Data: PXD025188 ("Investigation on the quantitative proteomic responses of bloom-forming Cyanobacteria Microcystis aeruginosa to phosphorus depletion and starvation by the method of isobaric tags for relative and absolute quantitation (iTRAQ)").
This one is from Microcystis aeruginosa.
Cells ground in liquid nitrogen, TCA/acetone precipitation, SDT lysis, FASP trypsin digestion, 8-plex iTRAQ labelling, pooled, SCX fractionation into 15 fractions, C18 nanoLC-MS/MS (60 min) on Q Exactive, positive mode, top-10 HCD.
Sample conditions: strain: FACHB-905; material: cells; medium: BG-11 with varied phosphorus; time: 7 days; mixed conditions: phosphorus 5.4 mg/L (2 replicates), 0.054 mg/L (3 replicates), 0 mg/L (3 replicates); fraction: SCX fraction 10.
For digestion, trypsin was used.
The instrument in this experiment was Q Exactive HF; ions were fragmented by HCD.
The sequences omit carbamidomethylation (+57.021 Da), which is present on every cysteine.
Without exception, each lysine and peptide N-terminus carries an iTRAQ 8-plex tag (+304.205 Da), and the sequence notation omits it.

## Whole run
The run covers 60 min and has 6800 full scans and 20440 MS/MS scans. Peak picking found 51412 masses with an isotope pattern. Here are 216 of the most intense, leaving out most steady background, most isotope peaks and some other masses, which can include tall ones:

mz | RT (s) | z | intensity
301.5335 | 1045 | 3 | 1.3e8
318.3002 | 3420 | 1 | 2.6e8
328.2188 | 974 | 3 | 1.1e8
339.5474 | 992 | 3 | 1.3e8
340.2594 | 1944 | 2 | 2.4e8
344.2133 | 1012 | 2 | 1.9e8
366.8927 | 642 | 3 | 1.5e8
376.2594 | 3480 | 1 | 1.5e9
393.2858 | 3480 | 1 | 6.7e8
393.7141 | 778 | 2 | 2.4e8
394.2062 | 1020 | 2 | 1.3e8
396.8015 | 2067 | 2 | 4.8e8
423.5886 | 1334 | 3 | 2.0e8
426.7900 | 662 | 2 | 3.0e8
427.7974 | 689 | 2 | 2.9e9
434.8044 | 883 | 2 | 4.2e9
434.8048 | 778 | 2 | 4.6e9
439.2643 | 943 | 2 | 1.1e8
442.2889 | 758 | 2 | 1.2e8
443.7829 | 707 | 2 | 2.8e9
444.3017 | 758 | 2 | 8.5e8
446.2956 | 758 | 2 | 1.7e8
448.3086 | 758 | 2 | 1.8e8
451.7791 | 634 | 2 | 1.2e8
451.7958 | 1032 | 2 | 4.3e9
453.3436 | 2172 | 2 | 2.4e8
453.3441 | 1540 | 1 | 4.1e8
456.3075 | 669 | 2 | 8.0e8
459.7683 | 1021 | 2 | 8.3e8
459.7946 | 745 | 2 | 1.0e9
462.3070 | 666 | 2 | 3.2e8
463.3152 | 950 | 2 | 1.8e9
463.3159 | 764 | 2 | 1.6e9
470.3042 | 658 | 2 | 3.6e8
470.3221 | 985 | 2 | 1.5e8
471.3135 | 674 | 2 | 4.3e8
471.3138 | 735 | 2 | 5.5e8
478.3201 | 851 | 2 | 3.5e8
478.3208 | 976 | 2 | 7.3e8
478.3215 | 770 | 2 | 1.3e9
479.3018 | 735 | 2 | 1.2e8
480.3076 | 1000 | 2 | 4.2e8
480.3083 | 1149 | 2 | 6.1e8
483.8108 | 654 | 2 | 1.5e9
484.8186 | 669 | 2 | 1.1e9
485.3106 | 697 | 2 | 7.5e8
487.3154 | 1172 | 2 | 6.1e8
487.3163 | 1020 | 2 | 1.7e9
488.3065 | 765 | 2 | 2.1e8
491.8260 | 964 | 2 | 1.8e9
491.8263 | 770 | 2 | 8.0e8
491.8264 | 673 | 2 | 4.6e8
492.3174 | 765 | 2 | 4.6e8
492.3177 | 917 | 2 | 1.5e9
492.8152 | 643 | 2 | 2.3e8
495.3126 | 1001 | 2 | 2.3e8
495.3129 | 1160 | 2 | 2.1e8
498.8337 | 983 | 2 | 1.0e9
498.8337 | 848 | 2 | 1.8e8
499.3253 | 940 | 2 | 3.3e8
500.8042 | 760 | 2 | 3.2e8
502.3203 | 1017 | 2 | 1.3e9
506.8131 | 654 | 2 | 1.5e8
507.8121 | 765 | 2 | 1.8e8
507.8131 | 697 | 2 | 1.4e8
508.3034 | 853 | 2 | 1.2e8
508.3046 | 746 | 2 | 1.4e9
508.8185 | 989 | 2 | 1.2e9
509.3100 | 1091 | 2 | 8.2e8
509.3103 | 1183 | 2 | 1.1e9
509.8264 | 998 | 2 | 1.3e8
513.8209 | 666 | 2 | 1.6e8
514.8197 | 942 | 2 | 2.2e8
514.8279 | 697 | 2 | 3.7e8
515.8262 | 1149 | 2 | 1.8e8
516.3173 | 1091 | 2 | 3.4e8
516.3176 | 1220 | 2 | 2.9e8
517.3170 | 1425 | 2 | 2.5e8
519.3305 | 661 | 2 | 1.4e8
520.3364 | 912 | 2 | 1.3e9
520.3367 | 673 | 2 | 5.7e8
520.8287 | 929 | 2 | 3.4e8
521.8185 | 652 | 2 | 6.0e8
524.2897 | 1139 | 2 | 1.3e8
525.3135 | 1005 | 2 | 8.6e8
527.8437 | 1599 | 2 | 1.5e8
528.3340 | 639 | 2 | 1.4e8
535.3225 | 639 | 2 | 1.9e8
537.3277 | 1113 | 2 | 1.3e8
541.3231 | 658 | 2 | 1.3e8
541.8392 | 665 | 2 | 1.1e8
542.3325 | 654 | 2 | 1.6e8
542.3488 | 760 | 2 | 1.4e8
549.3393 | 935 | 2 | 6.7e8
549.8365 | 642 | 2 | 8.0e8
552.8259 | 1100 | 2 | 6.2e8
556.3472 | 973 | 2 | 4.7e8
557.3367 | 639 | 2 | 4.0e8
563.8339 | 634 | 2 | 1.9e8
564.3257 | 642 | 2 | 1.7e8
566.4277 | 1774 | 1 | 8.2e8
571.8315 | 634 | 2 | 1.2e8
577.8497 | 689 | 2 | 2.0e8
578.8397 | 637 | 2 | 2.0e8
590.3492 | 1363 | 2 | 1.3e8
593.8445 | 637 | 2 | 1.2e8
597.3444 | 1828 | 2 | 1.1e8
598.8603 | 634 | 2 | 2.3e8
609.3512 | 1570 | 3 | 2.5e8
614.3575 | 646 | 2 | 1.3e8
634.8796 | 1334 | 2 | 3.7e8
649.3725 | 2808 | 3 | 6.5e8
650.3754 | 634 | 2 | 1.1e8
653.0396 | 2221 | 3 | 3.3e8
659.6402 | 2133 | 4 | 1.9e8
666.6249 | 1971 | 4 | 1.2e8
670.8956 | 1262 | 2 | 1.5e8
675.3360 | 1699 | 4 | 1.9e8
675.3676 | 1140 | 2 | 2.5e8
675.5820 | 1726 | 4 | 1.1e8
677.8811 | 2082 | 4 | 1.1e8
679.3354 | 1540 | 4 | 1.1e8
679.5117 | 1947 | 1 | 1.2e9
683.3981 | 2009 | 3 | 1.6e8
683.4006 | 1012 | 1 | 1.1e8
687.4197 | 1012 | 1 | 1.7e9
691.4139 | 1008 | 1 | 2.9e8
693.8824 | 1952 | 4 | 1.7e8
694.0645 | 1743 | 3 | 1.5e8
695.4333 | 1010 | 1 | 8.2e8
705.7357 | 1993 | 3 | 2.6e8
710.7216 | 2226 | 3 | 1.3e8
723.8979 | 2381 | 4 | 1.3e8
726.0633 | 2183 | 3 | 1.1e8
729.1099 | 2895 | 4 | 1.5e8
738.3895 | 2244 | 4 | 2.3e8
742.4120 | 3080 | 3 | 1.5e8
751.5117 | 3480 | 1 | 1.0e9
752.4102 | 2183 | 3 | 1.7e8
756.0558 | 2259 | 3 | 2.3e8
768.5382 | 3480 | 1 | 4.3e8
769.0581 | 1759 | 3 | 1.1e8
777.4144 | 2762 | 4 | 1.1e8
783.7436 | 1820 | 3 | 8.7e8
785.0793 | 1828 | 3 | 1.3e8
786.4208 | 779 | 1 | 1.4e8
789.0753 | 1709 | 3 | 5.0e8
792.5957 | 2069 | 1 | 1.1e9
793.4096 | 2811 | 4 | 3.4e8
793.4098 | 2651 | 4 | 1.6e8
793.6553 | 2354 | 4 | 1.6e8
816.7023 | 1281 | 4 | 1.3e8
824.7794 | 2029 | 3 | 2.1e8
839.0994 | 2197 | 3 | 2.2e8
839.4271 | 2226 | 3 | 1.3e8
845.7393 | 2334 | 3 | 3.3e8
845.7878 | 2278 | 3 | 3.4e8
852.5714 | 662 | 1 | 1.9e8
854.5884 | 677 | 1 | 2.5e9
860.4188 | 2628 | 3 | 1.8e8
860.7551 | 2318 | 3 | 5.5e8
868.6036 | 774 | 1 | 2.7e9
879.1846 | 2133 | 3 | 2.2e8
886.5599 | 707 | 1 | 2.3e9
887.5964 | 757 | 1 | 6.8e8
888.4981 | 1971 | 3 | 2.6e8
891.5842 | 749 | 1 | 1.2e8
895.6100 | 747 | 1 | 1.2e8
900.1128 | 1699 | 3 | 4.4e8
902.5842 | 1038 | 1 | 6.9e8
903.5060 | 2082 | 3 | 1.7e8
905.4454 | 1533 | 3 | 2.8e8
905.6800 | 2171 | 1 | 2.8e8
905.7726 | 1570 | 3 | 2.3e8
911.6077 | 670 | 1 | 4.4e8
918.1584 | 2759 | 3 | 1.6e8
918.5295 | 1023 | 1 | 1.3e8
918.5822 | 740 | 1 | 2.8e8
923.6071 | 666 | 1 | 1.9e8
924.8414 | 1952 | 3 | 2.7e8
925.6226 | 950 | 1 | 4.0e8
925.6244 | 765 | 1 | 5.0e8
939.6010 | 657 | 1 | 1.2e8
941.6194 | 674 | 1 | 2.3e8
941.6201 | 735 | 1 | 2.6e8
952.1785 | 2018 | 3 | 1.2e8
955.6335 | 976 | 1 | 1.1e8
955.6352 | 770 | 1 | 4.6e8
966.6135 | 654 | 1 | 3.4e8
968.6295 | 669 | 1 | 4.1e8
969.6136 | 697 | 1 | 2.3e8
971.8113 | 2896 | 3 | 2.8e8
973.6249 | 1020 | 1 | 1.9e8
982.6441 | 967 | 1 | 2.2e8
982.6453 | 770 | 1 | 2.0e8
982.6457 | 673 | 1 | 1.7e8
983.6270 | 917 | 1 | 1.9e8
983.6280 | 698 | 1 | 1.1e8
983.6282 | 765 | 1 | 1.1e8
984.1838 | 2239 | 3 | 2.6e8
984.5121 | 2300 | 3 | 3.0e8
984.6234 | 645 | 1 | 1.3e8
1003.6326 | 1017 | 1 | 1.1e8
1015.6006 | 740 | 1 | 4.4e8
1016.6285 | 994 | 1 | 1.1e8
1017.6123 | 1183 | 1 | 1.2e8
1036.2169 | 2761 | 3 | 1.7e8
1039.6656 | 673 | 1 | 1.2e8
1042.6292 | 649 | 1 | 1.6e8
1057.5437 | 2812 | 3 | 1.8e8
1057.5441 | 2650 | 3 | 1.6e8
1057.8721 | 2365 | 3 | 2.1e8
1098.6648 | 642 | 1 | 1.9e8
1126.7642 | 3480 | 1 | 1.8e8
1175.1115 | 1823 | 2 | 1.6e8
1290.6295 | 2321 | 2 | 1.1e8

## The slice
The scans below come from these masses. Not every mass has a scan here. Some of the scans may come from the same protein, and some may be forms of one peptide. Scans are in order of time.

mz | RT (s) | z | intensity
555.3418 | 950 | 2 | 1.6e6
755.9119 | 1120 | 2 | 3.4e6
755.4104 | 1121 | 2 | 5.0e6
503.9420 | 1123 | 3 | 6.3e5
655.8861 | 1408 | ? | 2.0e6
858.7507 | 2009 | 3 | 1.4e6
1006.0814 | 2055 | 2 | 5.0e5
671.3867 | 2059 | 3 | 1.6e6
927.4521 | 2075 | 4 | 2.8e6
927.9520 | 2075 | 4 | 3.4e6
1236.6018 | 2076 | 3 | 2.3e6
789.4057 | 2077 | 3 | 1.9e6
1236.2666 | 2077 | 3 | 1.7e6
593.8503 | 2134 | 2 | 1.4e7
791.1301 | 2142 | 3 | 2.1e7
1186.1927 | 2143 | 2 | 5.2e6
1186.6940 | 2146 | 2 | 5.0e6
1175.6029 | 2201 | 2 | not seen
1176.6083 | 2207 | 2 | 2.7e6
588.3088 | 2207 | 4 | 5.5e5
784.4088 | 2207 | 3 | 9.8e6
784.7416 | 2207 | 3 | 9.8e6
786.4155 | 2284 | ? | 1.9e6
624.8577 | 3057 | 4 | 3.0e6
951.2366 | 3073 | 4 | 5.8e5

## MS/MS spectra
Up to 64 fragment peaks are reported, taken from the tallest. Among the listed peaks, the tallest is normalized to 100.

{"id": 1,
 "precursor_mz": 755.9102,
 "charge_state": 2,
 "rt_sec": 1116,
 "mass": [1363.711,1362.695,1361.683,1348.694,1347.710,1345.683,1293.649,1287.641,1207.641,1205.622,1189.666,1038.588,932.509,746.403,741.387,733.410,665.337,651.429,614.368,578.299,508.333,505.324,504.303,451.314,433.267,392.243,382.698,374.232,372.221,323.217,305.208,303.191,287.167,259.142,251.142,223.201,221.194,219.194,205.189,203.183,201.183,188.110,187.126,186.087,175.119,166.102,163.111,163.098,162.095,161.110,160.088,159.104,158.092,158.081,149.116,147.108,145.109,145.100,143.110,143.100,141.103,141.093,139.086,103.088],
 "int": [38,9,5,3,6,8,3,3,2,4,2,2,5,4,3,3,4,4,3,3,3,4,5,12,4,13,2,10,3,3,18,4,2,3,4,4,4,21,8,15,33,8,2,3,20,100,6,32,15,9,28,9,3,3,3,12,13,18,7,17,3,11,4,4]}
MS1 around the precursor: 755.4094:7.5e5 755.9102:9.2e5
Rank 1: GSESVGQATLTR selected as M+1 (55%)
Labelled peaks:
175.119 → y1
746.403 → y7
932.509 → y9
578.299 → b3
665.337 → b4
158.092 → y1-NH3
259.142 → y2-NH3
372.221 → y3-NH3
305.208 → tag ion

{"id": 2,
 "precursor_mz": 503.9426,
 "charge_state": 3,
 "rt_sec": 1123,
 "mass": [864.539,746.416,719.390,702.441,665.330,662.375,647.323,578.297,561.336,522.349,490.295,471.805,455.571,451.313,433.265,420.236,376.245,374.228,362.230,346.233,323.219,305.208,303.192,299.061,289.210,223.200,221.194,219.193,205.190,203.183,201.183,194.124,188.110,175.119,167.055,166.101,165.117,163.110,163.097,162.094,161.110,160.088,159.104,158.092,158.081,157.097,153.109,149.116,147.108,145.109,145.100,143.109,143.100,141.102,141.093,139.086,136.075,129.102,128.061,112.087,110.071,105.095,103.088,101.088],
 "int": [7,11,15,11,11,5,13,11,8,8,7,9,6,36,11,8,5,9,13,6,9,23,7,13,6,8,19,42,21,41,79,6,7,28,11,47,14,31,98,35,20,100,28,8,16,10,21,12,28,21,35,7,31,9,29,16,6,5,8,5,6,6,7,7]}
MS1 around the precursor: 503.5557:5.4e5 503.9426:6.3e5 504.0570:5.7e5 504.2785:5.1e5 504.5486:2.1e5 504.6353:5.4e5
Rank 1: GSESVGQATLTR (90%)
Labelled peaks:
175.119 → y1
490.295 → y4
561.336 → y5
746.416 → y7
362.230 → b1
665.330 → b4
158.092 → y1-NH3
647.323 → b4-H2O
112.087 → immonium R-NH3

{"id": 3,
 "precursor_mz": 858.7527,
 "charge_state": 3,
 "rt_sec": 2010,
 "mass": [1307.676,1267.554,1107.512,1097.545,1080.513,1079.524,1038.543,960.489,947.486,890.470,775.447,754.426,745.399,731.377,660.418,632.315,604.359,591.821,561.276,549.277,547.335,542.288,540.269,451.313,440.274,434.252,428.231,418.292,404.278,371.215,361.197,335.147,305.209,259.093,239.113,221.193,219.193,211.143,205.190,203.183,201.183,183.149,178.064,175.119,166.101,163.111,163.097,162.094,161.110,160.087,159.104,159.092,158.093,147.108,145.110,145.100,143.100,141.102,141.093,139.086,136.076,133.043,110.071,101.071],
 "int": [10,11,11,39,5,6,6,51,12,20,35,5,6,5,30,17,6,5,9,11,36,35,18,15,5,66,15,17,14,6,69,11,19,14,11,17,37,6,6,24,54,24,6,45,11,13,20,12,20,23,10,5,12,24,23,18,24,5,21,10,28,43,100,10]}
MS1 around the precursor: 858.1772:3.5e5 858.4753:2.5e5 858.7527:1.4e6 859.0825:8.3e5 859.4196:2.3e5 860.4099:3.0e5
Rank 1: ELLDN(+0.98)GCCPIHTNLAAEWR (99%)
Labelled peaks:
175.119 → y1
361.197 → y2
561.276 → y4
632.315 → y5
745.399 → y6
960.489 → y8
1097.545 → y9
549.277 → y9(2+)
1307.676 → y11
434.252 → b1
547.335 → b2
660.418 → b3
775.447 → b4
890.470 → b5
947.486 → b6
1107.512 → b7
1267.554 → b8
158.093 → y1-NH3
1079.524 → y9-H2O
1080.513 → y9-NH3
540.269 → y9-H2O(2+)
183.149 → int PI-CO
211.143 → int PI
239.113 → int HT
110.071 → immonium H
133.043 → immonium C(cam)
159.092 → immonium W
305.209 → tag ion

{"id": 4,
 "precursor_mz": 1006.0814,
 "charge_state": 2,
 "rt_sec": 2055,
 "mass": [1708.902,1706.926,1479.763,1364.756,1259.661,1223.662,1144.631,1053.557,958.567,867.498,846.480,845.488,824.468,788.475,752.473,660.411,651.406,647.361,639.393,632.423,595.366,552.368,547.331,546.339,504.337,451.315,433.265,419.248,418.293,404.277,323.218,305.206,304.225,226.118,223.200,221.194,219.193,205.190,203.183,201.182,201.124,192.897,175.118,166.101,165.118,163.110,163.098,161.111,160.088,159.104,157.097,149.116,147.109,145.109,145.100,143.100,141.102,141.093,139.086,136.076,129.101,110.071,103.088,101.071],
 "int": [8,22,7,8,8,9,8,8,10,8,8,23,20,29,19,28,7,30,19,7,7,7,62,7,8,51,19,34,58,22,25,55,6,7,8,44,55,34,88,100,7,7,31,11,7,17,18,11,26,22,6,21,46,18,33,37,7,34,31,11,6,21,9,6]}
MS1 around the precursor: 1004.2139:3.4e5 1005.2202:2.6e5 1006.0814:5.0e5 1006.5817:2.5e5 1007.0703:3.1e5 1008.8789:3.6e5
Rank 1: LEIQGIADDISTK (99%)
Labelled peaks:
451.315 → y1
552.368 → y2
639.393 → y3
752.473 → y4
867.498 → y5
1053.557 → y7
1223.662 → y9
418.293 → b1
547.331 → b2
660.411 → b3
788.475 → b4
845.488 → b5
958.567 → b6
1144.631 → b8
1259.661 → b9
632.423 → a3
101.071 → immonium Q
305.206 → tag ion

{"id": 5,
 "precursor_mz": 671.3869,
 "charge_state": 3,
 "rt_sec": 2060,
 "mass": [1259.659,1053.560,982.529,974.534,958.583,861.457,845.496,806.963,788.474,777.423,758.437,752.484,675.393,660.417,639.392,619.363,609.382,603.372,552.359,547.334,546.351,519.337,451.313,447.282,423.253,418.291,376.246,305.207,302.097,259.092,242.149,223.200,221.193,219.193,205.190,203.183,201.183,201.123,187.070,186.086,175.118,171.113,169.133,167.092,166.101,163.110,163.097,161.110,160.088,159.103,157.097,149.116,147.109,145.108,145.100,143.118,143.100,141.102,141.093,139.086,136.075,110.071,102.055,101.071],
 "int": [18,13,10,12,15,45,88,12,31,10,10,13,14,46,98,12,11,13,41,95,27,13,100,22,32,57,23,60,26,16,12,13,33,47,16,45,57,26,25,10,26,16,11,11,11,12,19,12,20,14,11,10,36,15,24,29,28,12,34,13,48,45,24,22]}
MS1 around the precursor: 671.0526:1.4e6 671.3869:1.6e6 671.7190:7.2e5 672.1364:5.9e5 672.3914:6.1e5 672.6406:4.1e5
Rank 1: LEIQGIADDISTK selected as M+1 (99%)
Labelled peaks:
451.313 → y1
552.359 → y2
639.392 → y3
752.484 → y4
982.529 → y6
1053.560 → y7
418.291 → b1
547.334 → b2
660.417 → b3
788.474 → b4
845.496 → b5
958.583 → b6
1259.659 → b9
519.337 → a2
242.149 → int GIA
302.097 → int ADD
101.071 → immonium Q
102.055 → immonium E
305.207 → tag ion

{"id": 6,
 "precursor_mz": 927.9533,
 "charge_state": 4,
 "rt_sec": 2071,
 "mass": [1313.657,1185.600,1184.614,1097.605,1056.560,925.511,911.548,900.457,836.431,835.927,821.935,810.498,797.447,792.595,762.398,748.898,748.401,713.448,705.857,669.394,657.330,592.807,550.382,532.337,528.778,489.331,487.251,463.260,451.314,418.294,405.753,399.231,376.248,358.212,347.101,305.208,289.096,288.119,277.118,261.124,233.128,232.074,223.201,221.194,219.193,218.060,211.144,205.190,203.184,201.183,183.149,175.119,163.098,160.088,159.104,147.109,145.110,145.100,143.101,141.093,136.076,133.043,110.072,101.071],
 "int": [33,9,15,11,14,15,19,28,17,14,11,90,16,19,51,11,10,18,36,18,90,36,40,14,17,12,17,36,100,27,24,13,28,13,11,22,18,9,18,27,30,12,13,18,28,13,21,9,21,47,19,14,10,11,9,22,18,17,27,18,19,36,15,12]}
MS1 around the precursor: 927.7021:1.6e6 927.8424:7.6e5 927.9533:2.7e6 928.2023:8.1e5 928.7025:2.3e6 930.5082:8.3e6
Rank 1: INHQQMQEPLFEFSGACAGCGETPYVK selected as M+2 (99%)
Labelled peaks:
451.314 → y1
550.382 → y2
713.448 → y3
810.498 → y4
405.753 → y4(2+)
911.548 → y5
1097.605 → y7
418.294 → b1
532.337 → b2
669.394 → b3
797.447 → b4
399.231 → b4(2+)
925.511 → b5
463.260 → b5(2+)
1056.560 → b6
528.778 → b6(2+)
1184.614 → b7
592.807 → b7(2+)
1313.657 → b8
657.330 → b8(2+)
705.857 → b9(2+)
762.398 → b10(2+)
835.927 → b11(2+)
900.457 → b12(2+)
183.149 → int PL-CO
211.144 → int PL
218.060 → int GC
232.074 → int AC
233.128 → int PY-CO
261.124 → int PY
277.118 → int FE
288.119 → int GET
289.096 → int GAC
347.101 → int CGE
358.212 → int PLF
487.251 → int EPLF
101.071 → immonium Q
110.072 → immonium H
133.043 → immonium C(cam)
136.076 → immonium Y
305.208 → tag ion
836.431 → b11(2+) M+1

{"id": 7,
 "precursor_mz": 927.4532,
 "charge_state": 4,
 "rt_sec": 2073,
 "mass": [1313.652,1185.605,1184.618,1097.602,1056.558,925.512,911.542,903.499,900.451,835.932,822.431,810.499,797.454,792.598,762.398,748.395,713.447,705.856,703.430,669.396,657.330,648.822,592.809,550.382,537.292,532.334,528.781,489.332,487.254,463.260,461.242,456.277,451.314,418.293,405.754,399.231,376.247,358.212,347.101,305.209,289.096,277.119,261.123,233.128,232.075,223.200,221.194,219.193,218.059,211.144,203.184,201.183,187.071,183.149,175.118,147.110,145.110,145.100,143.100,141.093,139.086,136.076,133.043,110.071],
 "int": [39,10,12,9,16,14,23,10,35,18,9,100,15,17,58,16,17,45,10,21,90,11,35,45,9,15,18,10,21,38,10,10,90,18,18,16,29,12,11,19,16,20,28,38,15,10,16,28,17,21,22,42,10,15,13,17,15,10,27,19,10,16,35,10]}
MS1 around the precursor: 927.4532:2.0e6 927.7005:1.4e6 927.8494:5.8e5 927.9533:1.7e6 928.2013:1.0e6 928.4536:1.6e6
Rank 1: INHQQMQEPLFEFSGACAGCGETPYVK (99%)
Labelled peaks:
451.314 → y1
550.382 → y2
713.447 → y3
810.499 → y4
405.754 → y4(2+)
911.542 → y5
456.277 → y5(2+)
1097.602 → y7
418.293 → b1
532.334 → b2
669.396 → b3
797.454 → b4
399.231 → b4(2+)
925.512 → b5
463.260 → b5(2+)
1056.558 → b6
528.781 → b6(2+)
1184.618 → b7
592.809 → b7(2+)
1313.652 → b8
657.330 → b8(2+)
705.856 → b9(2+)
762.398 → b10(2+)
835.932 → b11(2+)
900.451 → b12(2+)
648.822 → b8-NH3(2+)
183.149 → int PL-CO
187.071 → int GE
211.144 → int PL
218.059 → int GC
232.075 → int AC
233.128 → int PY-CO
261.123 → int PY
277.119 → int FE
289.096 → int GAC
347.101 → int CGE
358.212 → int PLF
487.254 → int EPLF
110.071 → immonium H
133.043 → immonium C(cam)
136.076 → immonium Y
305.209 → tag ion

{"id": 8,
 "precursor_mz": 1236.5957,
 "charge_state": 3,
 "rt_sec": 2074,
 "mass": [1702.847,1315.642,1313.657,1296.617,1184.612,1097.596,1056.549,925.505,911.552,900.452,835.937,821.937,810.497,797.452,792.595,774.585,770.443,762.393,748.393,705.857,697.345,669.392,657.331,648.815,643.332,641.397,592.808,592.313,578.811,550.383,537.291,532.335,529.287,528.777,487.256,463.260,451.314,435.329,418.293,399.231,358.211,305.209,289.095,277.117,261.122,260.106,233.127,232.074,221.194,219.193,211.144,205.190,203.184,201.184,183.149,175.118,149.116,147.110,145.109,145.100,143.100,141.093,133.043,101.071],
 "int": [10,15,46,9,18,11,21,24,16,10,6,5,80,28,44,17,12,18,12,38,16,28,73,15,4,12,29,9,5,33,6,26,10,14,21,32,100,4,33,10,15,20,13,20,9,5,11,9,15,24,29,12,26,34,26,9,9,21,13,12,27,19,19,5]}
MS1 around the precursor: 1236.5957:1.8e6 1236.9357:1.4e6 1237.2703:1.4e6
Rank 1: INHQQMQEPLFEFSGACAGCGETPYVK selected as M+1 (99%)
Labelled peaks:
451.314 → y1
550.383 → y2
810.497 → y4
911.552 → y5
1097.596 → y7
418.293 → b1
532.335 → b2
669.392 → b3
797.452 → b4
399.231 → b4(2+)
925.505 → b5
463.260 → b5(2+)
1056.549 → b6
528.777 → b6(2+)
1184.612 → b7
592.808 → b7(2+)
1313.657 → b8
657.331 → b8(2+)
705.857 → b9(2+)
762.393 → b10(2+)
835.937 → b11(2+)
900.452 → b12(2+)
1296.617 → b8-NH3
648.815 → b8-NH3(2+)
697.345 → b9-NH3(2+)
641.397 → a3
183.149 → int PL-CO
211.144 → int PL
232.074 → int AC
233.127 → int PY-CO
260.106 → int QM
261.122 → int PY
277.117 → int FE
289.095 → int GAC
358.211 → int PLF
101.071 → immonium Q
133.043 → immonium C(cam)
305.209 → tag ion

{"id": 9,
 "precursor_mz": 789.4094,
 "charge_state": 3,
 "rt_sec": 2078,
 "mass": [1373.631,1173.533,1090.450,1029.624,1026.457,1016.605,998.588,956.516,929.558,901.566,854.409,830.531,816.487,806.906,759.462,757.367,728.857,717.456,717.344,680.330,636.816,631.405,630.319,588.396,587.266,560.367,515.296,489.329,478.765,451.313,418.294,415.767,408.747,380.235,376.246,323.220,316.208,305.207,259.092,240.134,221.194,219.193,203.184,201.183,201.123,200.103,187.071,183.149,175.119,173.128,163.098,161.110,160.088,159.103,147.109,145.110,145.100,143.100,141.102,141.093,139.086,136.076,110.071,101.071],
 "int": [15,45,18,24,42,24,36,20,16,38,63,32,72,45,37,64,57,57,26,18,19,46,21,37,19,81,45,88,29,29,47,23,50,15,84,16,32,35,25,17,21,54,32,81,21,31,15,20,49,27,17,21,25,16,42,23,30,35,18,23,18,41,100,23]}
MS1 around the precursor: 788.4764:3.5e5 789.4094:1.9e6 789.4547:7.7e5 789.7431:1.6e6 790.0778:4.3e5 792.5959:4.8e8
Rank 1: ALAAQGLSIFGDHSDVM(+15.99)SAR (99%)
Labelled peaks:
175.119 → y1
1090.450 → y10
376.246 → b1
489.329 → b2
560.367 → b3
631.405 → b4
759.462 → b5
816.487 → b6
929.558 → b7
1016.605 → b8
630.319 → y6-CH4SO
717.344 → y7-CH4SO
854.409 → y8-CH4SO
1026.457 → y10-CH4SO
1373.631 → y13-CH4SO
998.588 → b8-H2O
901.566 → a7
101.071 → immonium Q
110.071 → immonium H

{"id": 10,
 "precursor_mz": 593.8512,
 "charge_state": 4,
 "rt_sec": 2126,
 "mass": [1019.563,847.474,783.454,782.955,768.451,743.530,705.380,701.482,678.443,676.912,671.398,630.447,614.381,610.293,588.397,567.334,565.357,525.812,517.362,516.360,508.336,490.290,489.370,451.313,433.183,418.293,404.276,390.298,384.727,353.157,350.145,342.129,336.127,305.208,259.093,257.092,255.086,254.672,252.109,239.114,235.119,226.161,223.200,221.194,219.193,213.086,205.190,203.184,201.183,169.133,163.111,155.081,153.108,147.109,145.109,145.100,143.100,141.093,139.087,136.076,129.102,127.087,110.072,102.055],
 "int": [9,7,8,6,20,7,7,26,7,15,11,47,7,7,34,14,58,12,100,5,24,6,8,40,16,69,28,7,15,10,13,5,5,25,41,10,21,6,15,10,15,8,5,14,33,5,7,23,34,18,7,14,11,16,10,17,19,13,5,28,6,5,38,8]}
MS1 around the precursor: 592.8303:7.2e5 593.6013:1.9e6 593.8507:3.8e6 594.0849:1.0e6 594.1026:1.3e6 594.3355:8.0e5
Rank 1: LVILGTVTHNPDELGGK selected as M+1 (99%)
Labelled peaks:
451.313 → y1
226.161 → y1(2+)
508.336 → y2
254.672 → y2(2+)
565.357 → y3
678.443 → y4
1019.563 → y7
418.293 → b1
517.362 → b2
630.447 → b3
743.530 → b4
676.912 → b10(2+)
782.955 → b12(2+)
847.474 → b13(2+)
390.298 → a1
489.370 → a2
342.129 → int PDE
353.157 → int THN
102.055 → immonium E
110.072 → immonium H
305.208 → tag ion
783.454 → b12(2+) M+1

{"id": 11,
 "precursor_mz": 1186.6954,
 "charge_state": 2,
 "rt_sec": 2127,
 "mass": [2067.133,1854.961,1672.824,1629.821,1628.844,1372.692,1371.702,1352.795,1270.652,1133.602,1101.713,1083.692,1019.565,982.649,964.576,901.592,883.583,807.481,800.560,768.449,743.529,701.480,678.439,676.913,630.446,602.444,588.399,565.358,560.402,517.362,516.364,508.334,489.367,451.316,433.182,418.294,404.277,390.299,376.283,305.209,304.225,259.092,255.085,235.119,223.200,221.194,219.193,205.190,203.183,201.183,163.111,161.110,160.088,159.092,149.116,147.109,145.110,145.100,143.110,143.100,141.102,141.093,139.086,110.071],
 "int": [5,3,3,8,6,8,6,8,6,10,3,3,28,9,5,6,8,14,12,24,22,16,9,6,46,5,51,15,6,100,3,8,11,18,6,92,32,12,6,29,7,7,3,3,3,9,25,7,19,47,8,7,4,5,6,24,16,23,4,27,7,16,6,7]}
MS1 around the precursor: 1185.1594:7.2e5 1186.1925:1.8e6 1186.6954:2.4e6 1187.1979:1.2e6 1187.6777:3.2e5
Rank 1: LVILGTVTHNPDELGGK selected as M+1 (99%)
Labelled peaks:
451.316 → y1
508.334 → y2
565.358 → y3
678.439 → y4
807.481 → y5
1019.565 → y7
1133.602 → y8
1270.652 → y9
1371.702 → y10
1628.844 → y13
418.294 → b1
517.362 → b2
630.446 → b3
743.529 → b4
800.560 → b5
901.592 → b6
1101.713 → b8
676.913 → b10(2+)
883.583 → b6-H2O
982.649 → b7-H2O
1083.692 → b8-H2O
390.299 → a1
489.367 → a2
602.444 → a3
110.071 → immonium H
305.209 → tag ion

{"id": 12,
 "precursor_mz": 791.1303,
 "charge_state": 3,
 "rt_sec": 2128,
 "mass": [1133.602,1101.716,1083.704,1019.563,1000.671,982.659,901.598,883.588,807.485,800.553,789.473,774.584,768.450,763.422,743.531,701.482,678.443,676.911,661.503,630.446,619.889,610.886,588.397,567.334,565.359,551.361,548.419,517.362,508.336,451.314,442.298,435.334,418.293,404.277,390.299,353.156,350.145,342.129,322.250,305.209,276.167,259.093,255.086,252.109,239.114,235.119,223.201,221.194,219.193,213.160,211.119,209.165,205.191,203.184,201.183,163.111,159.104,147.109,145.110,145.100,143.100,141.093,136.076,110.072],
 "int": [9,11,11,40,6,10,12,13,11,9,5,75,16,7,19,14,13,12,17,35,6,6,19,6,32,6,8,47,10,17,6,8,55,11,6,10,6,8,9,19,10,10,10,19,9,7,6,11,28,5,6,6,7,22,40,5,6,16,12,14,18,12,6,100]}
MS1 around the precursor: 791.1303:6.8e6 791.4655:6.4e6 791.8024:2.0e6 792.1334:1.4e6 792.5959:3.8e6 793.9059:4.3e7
Rank 1: LVILGTVTHNPDELGGK (99%)
Labelled peaks:
451.314 → y1
508.336 → y2
565.359 → y3
678.443 → y4
807.485 → y5
1019.563 → y7
1133.602 → y8
418.293 → b1
517.362 → b2
630.446 → b3
743.531 → b4
800.553 → b5
901.598 → b6
1000.671 → b7
1101.716 → b8
619.889 → b9(2+)
676.911 → b10(2+)
789.473 → y5-H2O
883.588 → b6-H2O
982.659 → b7-H2O
1083.704 → b8-H2O
610.886 → b9-H2O(2+)
390.299 → a1
211.119 → int TH-CO
213.160 → int VI
239.114 → int TH
252.109 → int HN
342.129 → int PDE
353.156 → int THN
110.072 → immonium H
305.209 → tag ion

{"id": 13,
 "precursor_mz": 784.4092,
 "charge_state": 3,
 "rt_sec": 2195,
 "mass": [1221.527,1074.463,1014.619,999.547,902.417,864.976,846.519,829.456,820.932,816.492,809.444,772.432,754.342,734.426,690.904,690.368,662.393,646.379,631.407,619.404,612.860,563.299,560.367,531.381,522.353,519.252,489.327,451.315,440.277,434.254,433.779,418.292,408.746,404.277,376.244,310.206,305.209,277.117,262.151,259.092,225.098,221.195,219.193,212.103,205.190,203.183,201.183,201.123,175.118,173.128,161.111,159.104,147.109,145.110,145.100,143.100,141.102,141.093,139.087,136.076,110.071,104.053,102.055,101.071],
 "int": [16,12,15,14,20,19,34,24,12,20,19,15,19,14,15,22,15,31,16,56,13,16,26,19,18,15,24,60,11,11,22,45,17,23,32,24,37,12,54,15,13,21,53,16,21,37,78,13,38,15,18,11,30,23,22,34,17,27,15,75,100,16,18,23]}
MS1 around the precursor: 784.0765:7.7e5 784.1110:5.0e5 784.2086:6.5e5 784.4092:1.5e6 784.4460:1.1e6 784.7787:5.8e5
Rank 1: ALAAQGLSIFGDHSDVMSAR selected as M+1 (99%)
Labelled peaks:
175.118 → y1
563.299 → y5
902.417 → y8
1074.463 → y10
1221.527 → y11
376.244 → b1
489.327 → b2
560.367 → b3
631.407 → b4
816.492 → b6
101.071 → immonium Q
104.053 → immonium M
110.071 → immonium H

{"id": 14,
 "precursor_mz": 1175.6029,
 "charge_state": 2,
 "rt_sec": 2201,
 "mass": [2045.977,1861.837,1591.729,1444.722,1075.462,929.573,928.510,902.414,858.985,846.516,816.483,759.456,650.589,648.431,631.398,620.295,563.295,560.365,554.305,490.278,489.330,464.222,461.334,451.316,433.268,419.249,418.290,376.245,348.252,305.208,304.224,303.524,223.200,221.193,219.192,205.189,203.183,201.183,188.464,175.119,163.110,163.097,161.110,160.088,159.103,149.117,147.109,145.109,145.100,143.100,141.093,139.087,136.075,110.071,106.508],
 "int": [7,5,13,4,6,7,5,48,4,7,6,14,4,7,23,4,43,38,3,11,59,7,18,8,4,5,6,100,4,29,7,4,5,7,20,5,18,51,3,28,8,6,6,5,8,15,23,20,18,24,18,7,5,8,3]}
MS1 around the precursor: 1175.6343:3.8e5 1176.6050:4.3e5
Relative to scan 9, this peptide measures about 16.02 Da lighter. Recurring here: that scan's b1, b2, b3, b4, b5, b6, b7 and y1.
Rank 1: ALAAQGLSIFGDHSDVMSAR (99%)
Labelled peaks:
175.119 → y1
464.222 → y4
563.295 → y5
902.414 → y8
1591.729 → y15
1861.837 → y18
376.245 → b1
489.330 → b2
560.365 → b3
631.398 → b4
759.456 → b5
816.483 → b6
929.573 → b7
348.252 → a1
461.334 → a2
110.071 → immonium H
305.208 → tag ion

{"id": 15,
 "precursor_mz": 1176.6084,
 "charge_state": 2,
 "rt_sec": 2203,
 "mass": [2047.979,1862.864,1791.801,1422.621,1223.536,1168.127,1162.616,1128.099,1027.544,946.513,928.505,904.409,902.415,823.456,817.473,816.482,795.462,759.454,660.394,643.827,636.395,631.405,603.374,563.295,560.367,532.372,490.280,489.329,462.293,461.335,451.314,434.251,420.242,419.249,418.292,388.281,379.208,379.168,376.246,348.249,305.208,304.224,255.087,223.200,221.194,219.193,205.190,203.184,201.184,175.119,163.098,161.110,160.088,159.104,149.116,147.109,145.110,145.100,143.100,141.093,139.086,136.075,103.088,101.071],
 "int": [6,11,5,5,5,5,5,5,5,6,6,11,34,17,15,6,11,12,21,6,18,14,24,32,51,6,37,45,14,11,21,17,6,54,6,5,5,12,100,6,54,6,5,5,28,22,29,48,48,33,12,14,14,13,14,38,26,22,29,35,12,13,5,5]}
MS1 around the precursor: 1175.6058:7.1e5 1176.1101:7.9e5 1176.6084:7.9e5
Rank 1: ALAAQGLSIFGDHSDVMSAR selected as M+2 (85%)
Labelled peaks:
175.119 → y1
563.295 → y5
902.415 → y8
376.246 → b1
489.329 → b2
560.367 → b3
631.405 → b4
759.454 → b5
816.482 → b6
348.249 → a1
461.335 → a2
532.372 → a3
101.071 → immonium Q
305.208 → tag ion

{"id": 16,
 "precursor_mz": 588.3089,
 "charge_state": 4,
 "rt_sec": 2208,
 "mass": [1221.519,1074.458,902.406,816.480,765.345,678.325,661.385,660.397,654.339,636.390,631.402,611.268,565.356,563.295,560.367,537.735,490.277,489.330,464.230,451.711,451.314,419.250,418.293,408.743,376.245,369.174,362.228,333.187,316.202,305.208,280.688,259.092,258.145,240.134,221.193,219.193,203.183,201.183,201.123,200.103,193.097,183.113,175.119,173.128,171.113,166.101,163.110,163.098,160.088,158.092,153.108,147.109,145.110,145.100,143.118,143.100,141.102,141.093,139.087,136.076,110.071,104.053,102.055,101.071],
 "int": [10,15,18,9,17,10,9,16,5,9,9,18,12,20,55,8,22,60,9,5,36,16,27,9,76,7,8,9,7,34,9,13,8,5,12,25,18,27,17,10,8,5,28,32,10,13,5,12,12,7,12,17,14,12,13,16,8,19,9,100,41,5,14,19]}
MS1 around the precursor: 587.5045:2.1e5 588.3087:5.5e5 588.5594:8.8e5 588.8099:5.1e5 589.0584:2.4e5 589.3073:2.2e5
The same neutral mass as scan 14, at another charge and at about the same time. The peaks in common include that scan's b2, b3, b4, b6, y1, y4, y5 and y8.
Rank 1: ALAAQGLSIFGDHSDVMSAR (99%)
Labelled peaks:
175.119 → y1
333.187 → y3
464.230 → y4
563.295 → y5
678.325 → y6
765.345 → y7
902.406 → y8
451.711 → y8(2+)
1074.458 → y10
537.735 → y10(2+)
1221.519 → y11
611.268 → y11(2+)
376.245 → b1
489.330 → b2
560.367 → b3
631.402 → b4
816.480 → b6
158.092 → y1-NH3
240.134 → int GLS-H2O
258.145 → int GLS
101.071 → immonium Q
104.053 → immonium M
110.071 → immonium H

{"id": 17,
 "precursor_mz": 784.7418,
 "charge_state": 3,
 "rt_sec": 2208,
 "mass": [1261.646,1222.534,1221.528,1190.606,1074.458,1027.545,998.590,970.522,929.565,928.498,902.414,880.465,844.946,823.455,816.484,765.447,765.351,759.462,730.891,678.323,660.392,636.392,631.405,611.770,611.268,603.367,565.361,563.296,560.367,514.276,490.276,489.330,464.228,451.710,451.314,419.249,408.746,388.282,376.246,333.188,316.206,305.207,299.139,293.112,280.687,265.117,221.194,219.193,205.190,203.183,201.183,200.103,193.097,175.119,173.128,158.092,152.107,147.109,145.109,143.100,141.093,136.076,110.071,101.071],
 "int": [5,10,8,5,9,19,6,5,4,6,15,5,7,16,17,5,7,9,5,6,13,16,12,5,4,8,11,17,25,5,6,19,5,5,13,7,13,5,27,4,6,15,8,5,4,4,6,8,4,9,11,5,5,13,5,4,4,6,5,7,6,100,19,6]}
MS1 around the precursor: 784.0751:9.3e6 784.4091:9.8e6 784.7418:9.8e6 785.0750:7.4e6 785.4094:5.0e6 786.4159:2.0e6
Rank 1: ALAAQGLSIFGDHSDVMSAR selected as M+2 (99%)
Labelled peaks:
175.119 → y1
333.188 → y3
464.228 → y4
563.296 → y5
678.323 → y6
765.351 → y7
902.414 → y8
451.710 → y8(2+)
1074.458 → y10
1221.528 → y11
611.268 → y11(2+)
376.246 → b1
489.330 → b2
560.367 → b3
631.405 → b4
759.462 → b5
816.484 → b6
929.565 → b7
158.092 → y1-NH3
998.590 → b8-H2O
101.071 → immonium Q
110.071 → immonium H
611.770 → y11(2+) M+1
1222.534 → y11 M+1

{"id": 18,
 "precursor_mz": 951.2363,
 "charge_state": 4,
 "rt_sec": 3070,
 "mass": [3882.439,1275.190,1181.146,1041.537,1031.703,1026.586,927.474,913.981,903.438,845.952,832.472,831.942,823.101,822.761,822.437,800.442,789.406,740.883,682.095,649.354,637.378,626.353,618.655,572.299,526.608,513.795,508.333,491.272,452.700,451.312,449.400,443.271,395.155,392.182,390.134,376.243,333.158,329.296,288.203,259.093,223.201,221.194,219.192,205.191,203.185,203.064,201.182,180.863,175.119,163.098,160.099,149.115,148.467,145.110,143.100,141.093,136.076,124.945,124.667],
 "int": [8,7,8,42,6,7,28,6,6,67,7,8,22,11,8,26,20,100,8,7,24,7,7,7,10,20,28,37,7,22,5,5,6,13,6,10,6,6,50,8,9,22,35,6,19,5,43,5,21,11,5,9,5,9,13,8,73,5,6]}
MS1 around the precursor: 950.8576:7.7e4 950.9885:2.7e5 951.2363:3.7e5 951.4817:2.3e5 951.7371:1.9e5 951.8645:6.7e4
Rank 1: CKEPGAGGDPLYLDVVNAFM(+15.99)ENYEGK (90%)
Labelled peaks:
451.312 → y1
508.333 → y2
637.378 → y3
800.442 → y4
1026.586 → b3
513.795 → b3(2+)
626.353 → b6(2+)
740.883 → b9(2+)
789.406 → b10(2+)
845.952 → b11(2+)
927.474 → b12(2+)
1041.537 → b14(2+)
392.182 → int YLD
136.076 → immonium Y

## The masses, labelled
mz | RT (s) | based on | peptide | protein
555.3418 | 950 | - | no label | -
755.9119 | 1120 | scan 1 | GSESVGQATLTR selected as M+1 (uncertain) | petB, if the peptide is right
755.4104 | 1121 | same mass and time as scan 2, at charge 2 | GSESVGQATLTR | petB
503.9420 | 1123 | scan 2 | GSESVGQATLTR | petB
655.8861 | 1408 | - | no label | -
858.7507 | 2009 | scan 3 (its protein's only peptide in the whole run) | ELLDN(+0.98)GCCPIHTNLAAEWR | metS (rests on one peptide)
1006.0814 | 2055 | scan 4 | LEIQGIADDISTK | petB
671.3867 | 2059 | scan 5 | LEIQGIADDISTK selected as M+1 | petB
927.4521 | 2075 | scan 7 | INHQQMQEPLFEFSGACAGCGETPYVK | Pyruvate-flavodoxin oxidoreductase (B0JPR2)
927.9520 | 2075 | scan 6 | INHQQMQEPLFEFSGACAGCGETPYVK selected as M+2 | Pyruvate-flavodoxin oxidoreductase (B0JPR2)
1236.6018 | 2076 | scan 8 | INHQQMQEPLFEFSGACAGCGETPYVK selected as M+1 | Pyruvate-flavodoxin oxidoreductase (B0JPR2)
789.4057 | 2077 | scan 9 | ALAAQGLSIFGDHSDVM(+15.99)SAR | Pyruvate-flavodoxin oxidoreductase (B0JPR2)
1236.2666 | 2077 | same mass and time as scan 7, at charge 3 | INHQQMQEPLFEFSGACAGCGETPYVK | Pyruvate-flavodoxin oxidoreductase (B0JPR2)
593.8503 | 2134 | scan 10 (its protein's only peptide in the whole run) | LVILGTVTHNPDELGGK selected as M+1 | por (rests on one peptide)
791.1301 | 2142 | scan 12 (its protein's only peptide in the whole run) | LVILGTVTHNPDELGGK | por (rests on one peptide)
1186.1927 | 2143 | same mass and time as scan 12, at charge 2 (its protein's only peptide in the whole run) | LVILGTVTHNPDELGGK | por (rests on one peptide)
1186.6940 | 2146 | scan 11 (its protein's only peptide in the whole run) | LVILGTVTHNPDELGGK selected as M+1 | por (rests on one peptide)
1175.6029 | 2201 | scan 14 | ALAAQGLSIFGDHSDVMSAR | Pyruvate-flavodoxin oxidoreductase (B0JPR2)
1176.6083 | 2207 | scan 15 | ALAAQGLSIFGDHSDVMSAR selected as M+2 | Pyruvate-flavodoxin oxidoreductase (B0JPR2)
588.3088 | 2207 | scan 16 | ALAAQGLSIFGDHSDVMSAR | Pyruvate-flavodoxin oxidoreductase (B0JPR2)
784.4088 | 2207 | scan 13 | ALAAQGLSIFGDHSDVMSAR selected as M+1 | Pyruvate-flavodoxin oxidoreductase (B0JPR2)
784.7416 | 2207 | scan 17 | ALAAQGLSIFGDHSDVMSAR selected as M+2 | Pyruvate-flavodoxin oxidoreductase (B0JPR2)
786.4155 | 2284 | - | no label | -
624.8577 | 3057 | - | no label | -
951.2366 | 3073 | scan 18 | CKEPGAGGDPLYLDVVNAFM(+15.99)ENYEGK | Pyruvate-flavodoxin oxidoreductase (B0JPR2)

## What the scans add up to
- Scans 2, 4 and 5: 2 peptides of Cytochrome b6 (petB, B0JM94). These scans cover residues 19-31 and 178-189 of its 222 residues. Scan 1 may belong here too.
- Scans 6, 7, 8, 9, 13, 14, 15, 16, 17 and 18: 3 peptides of Pyruvate-flavodoxin oxidoreductase (MAE_38140, B0JPR2). These scans cover residues 116-135, 331-356 and 806-832 of its 1184 residues.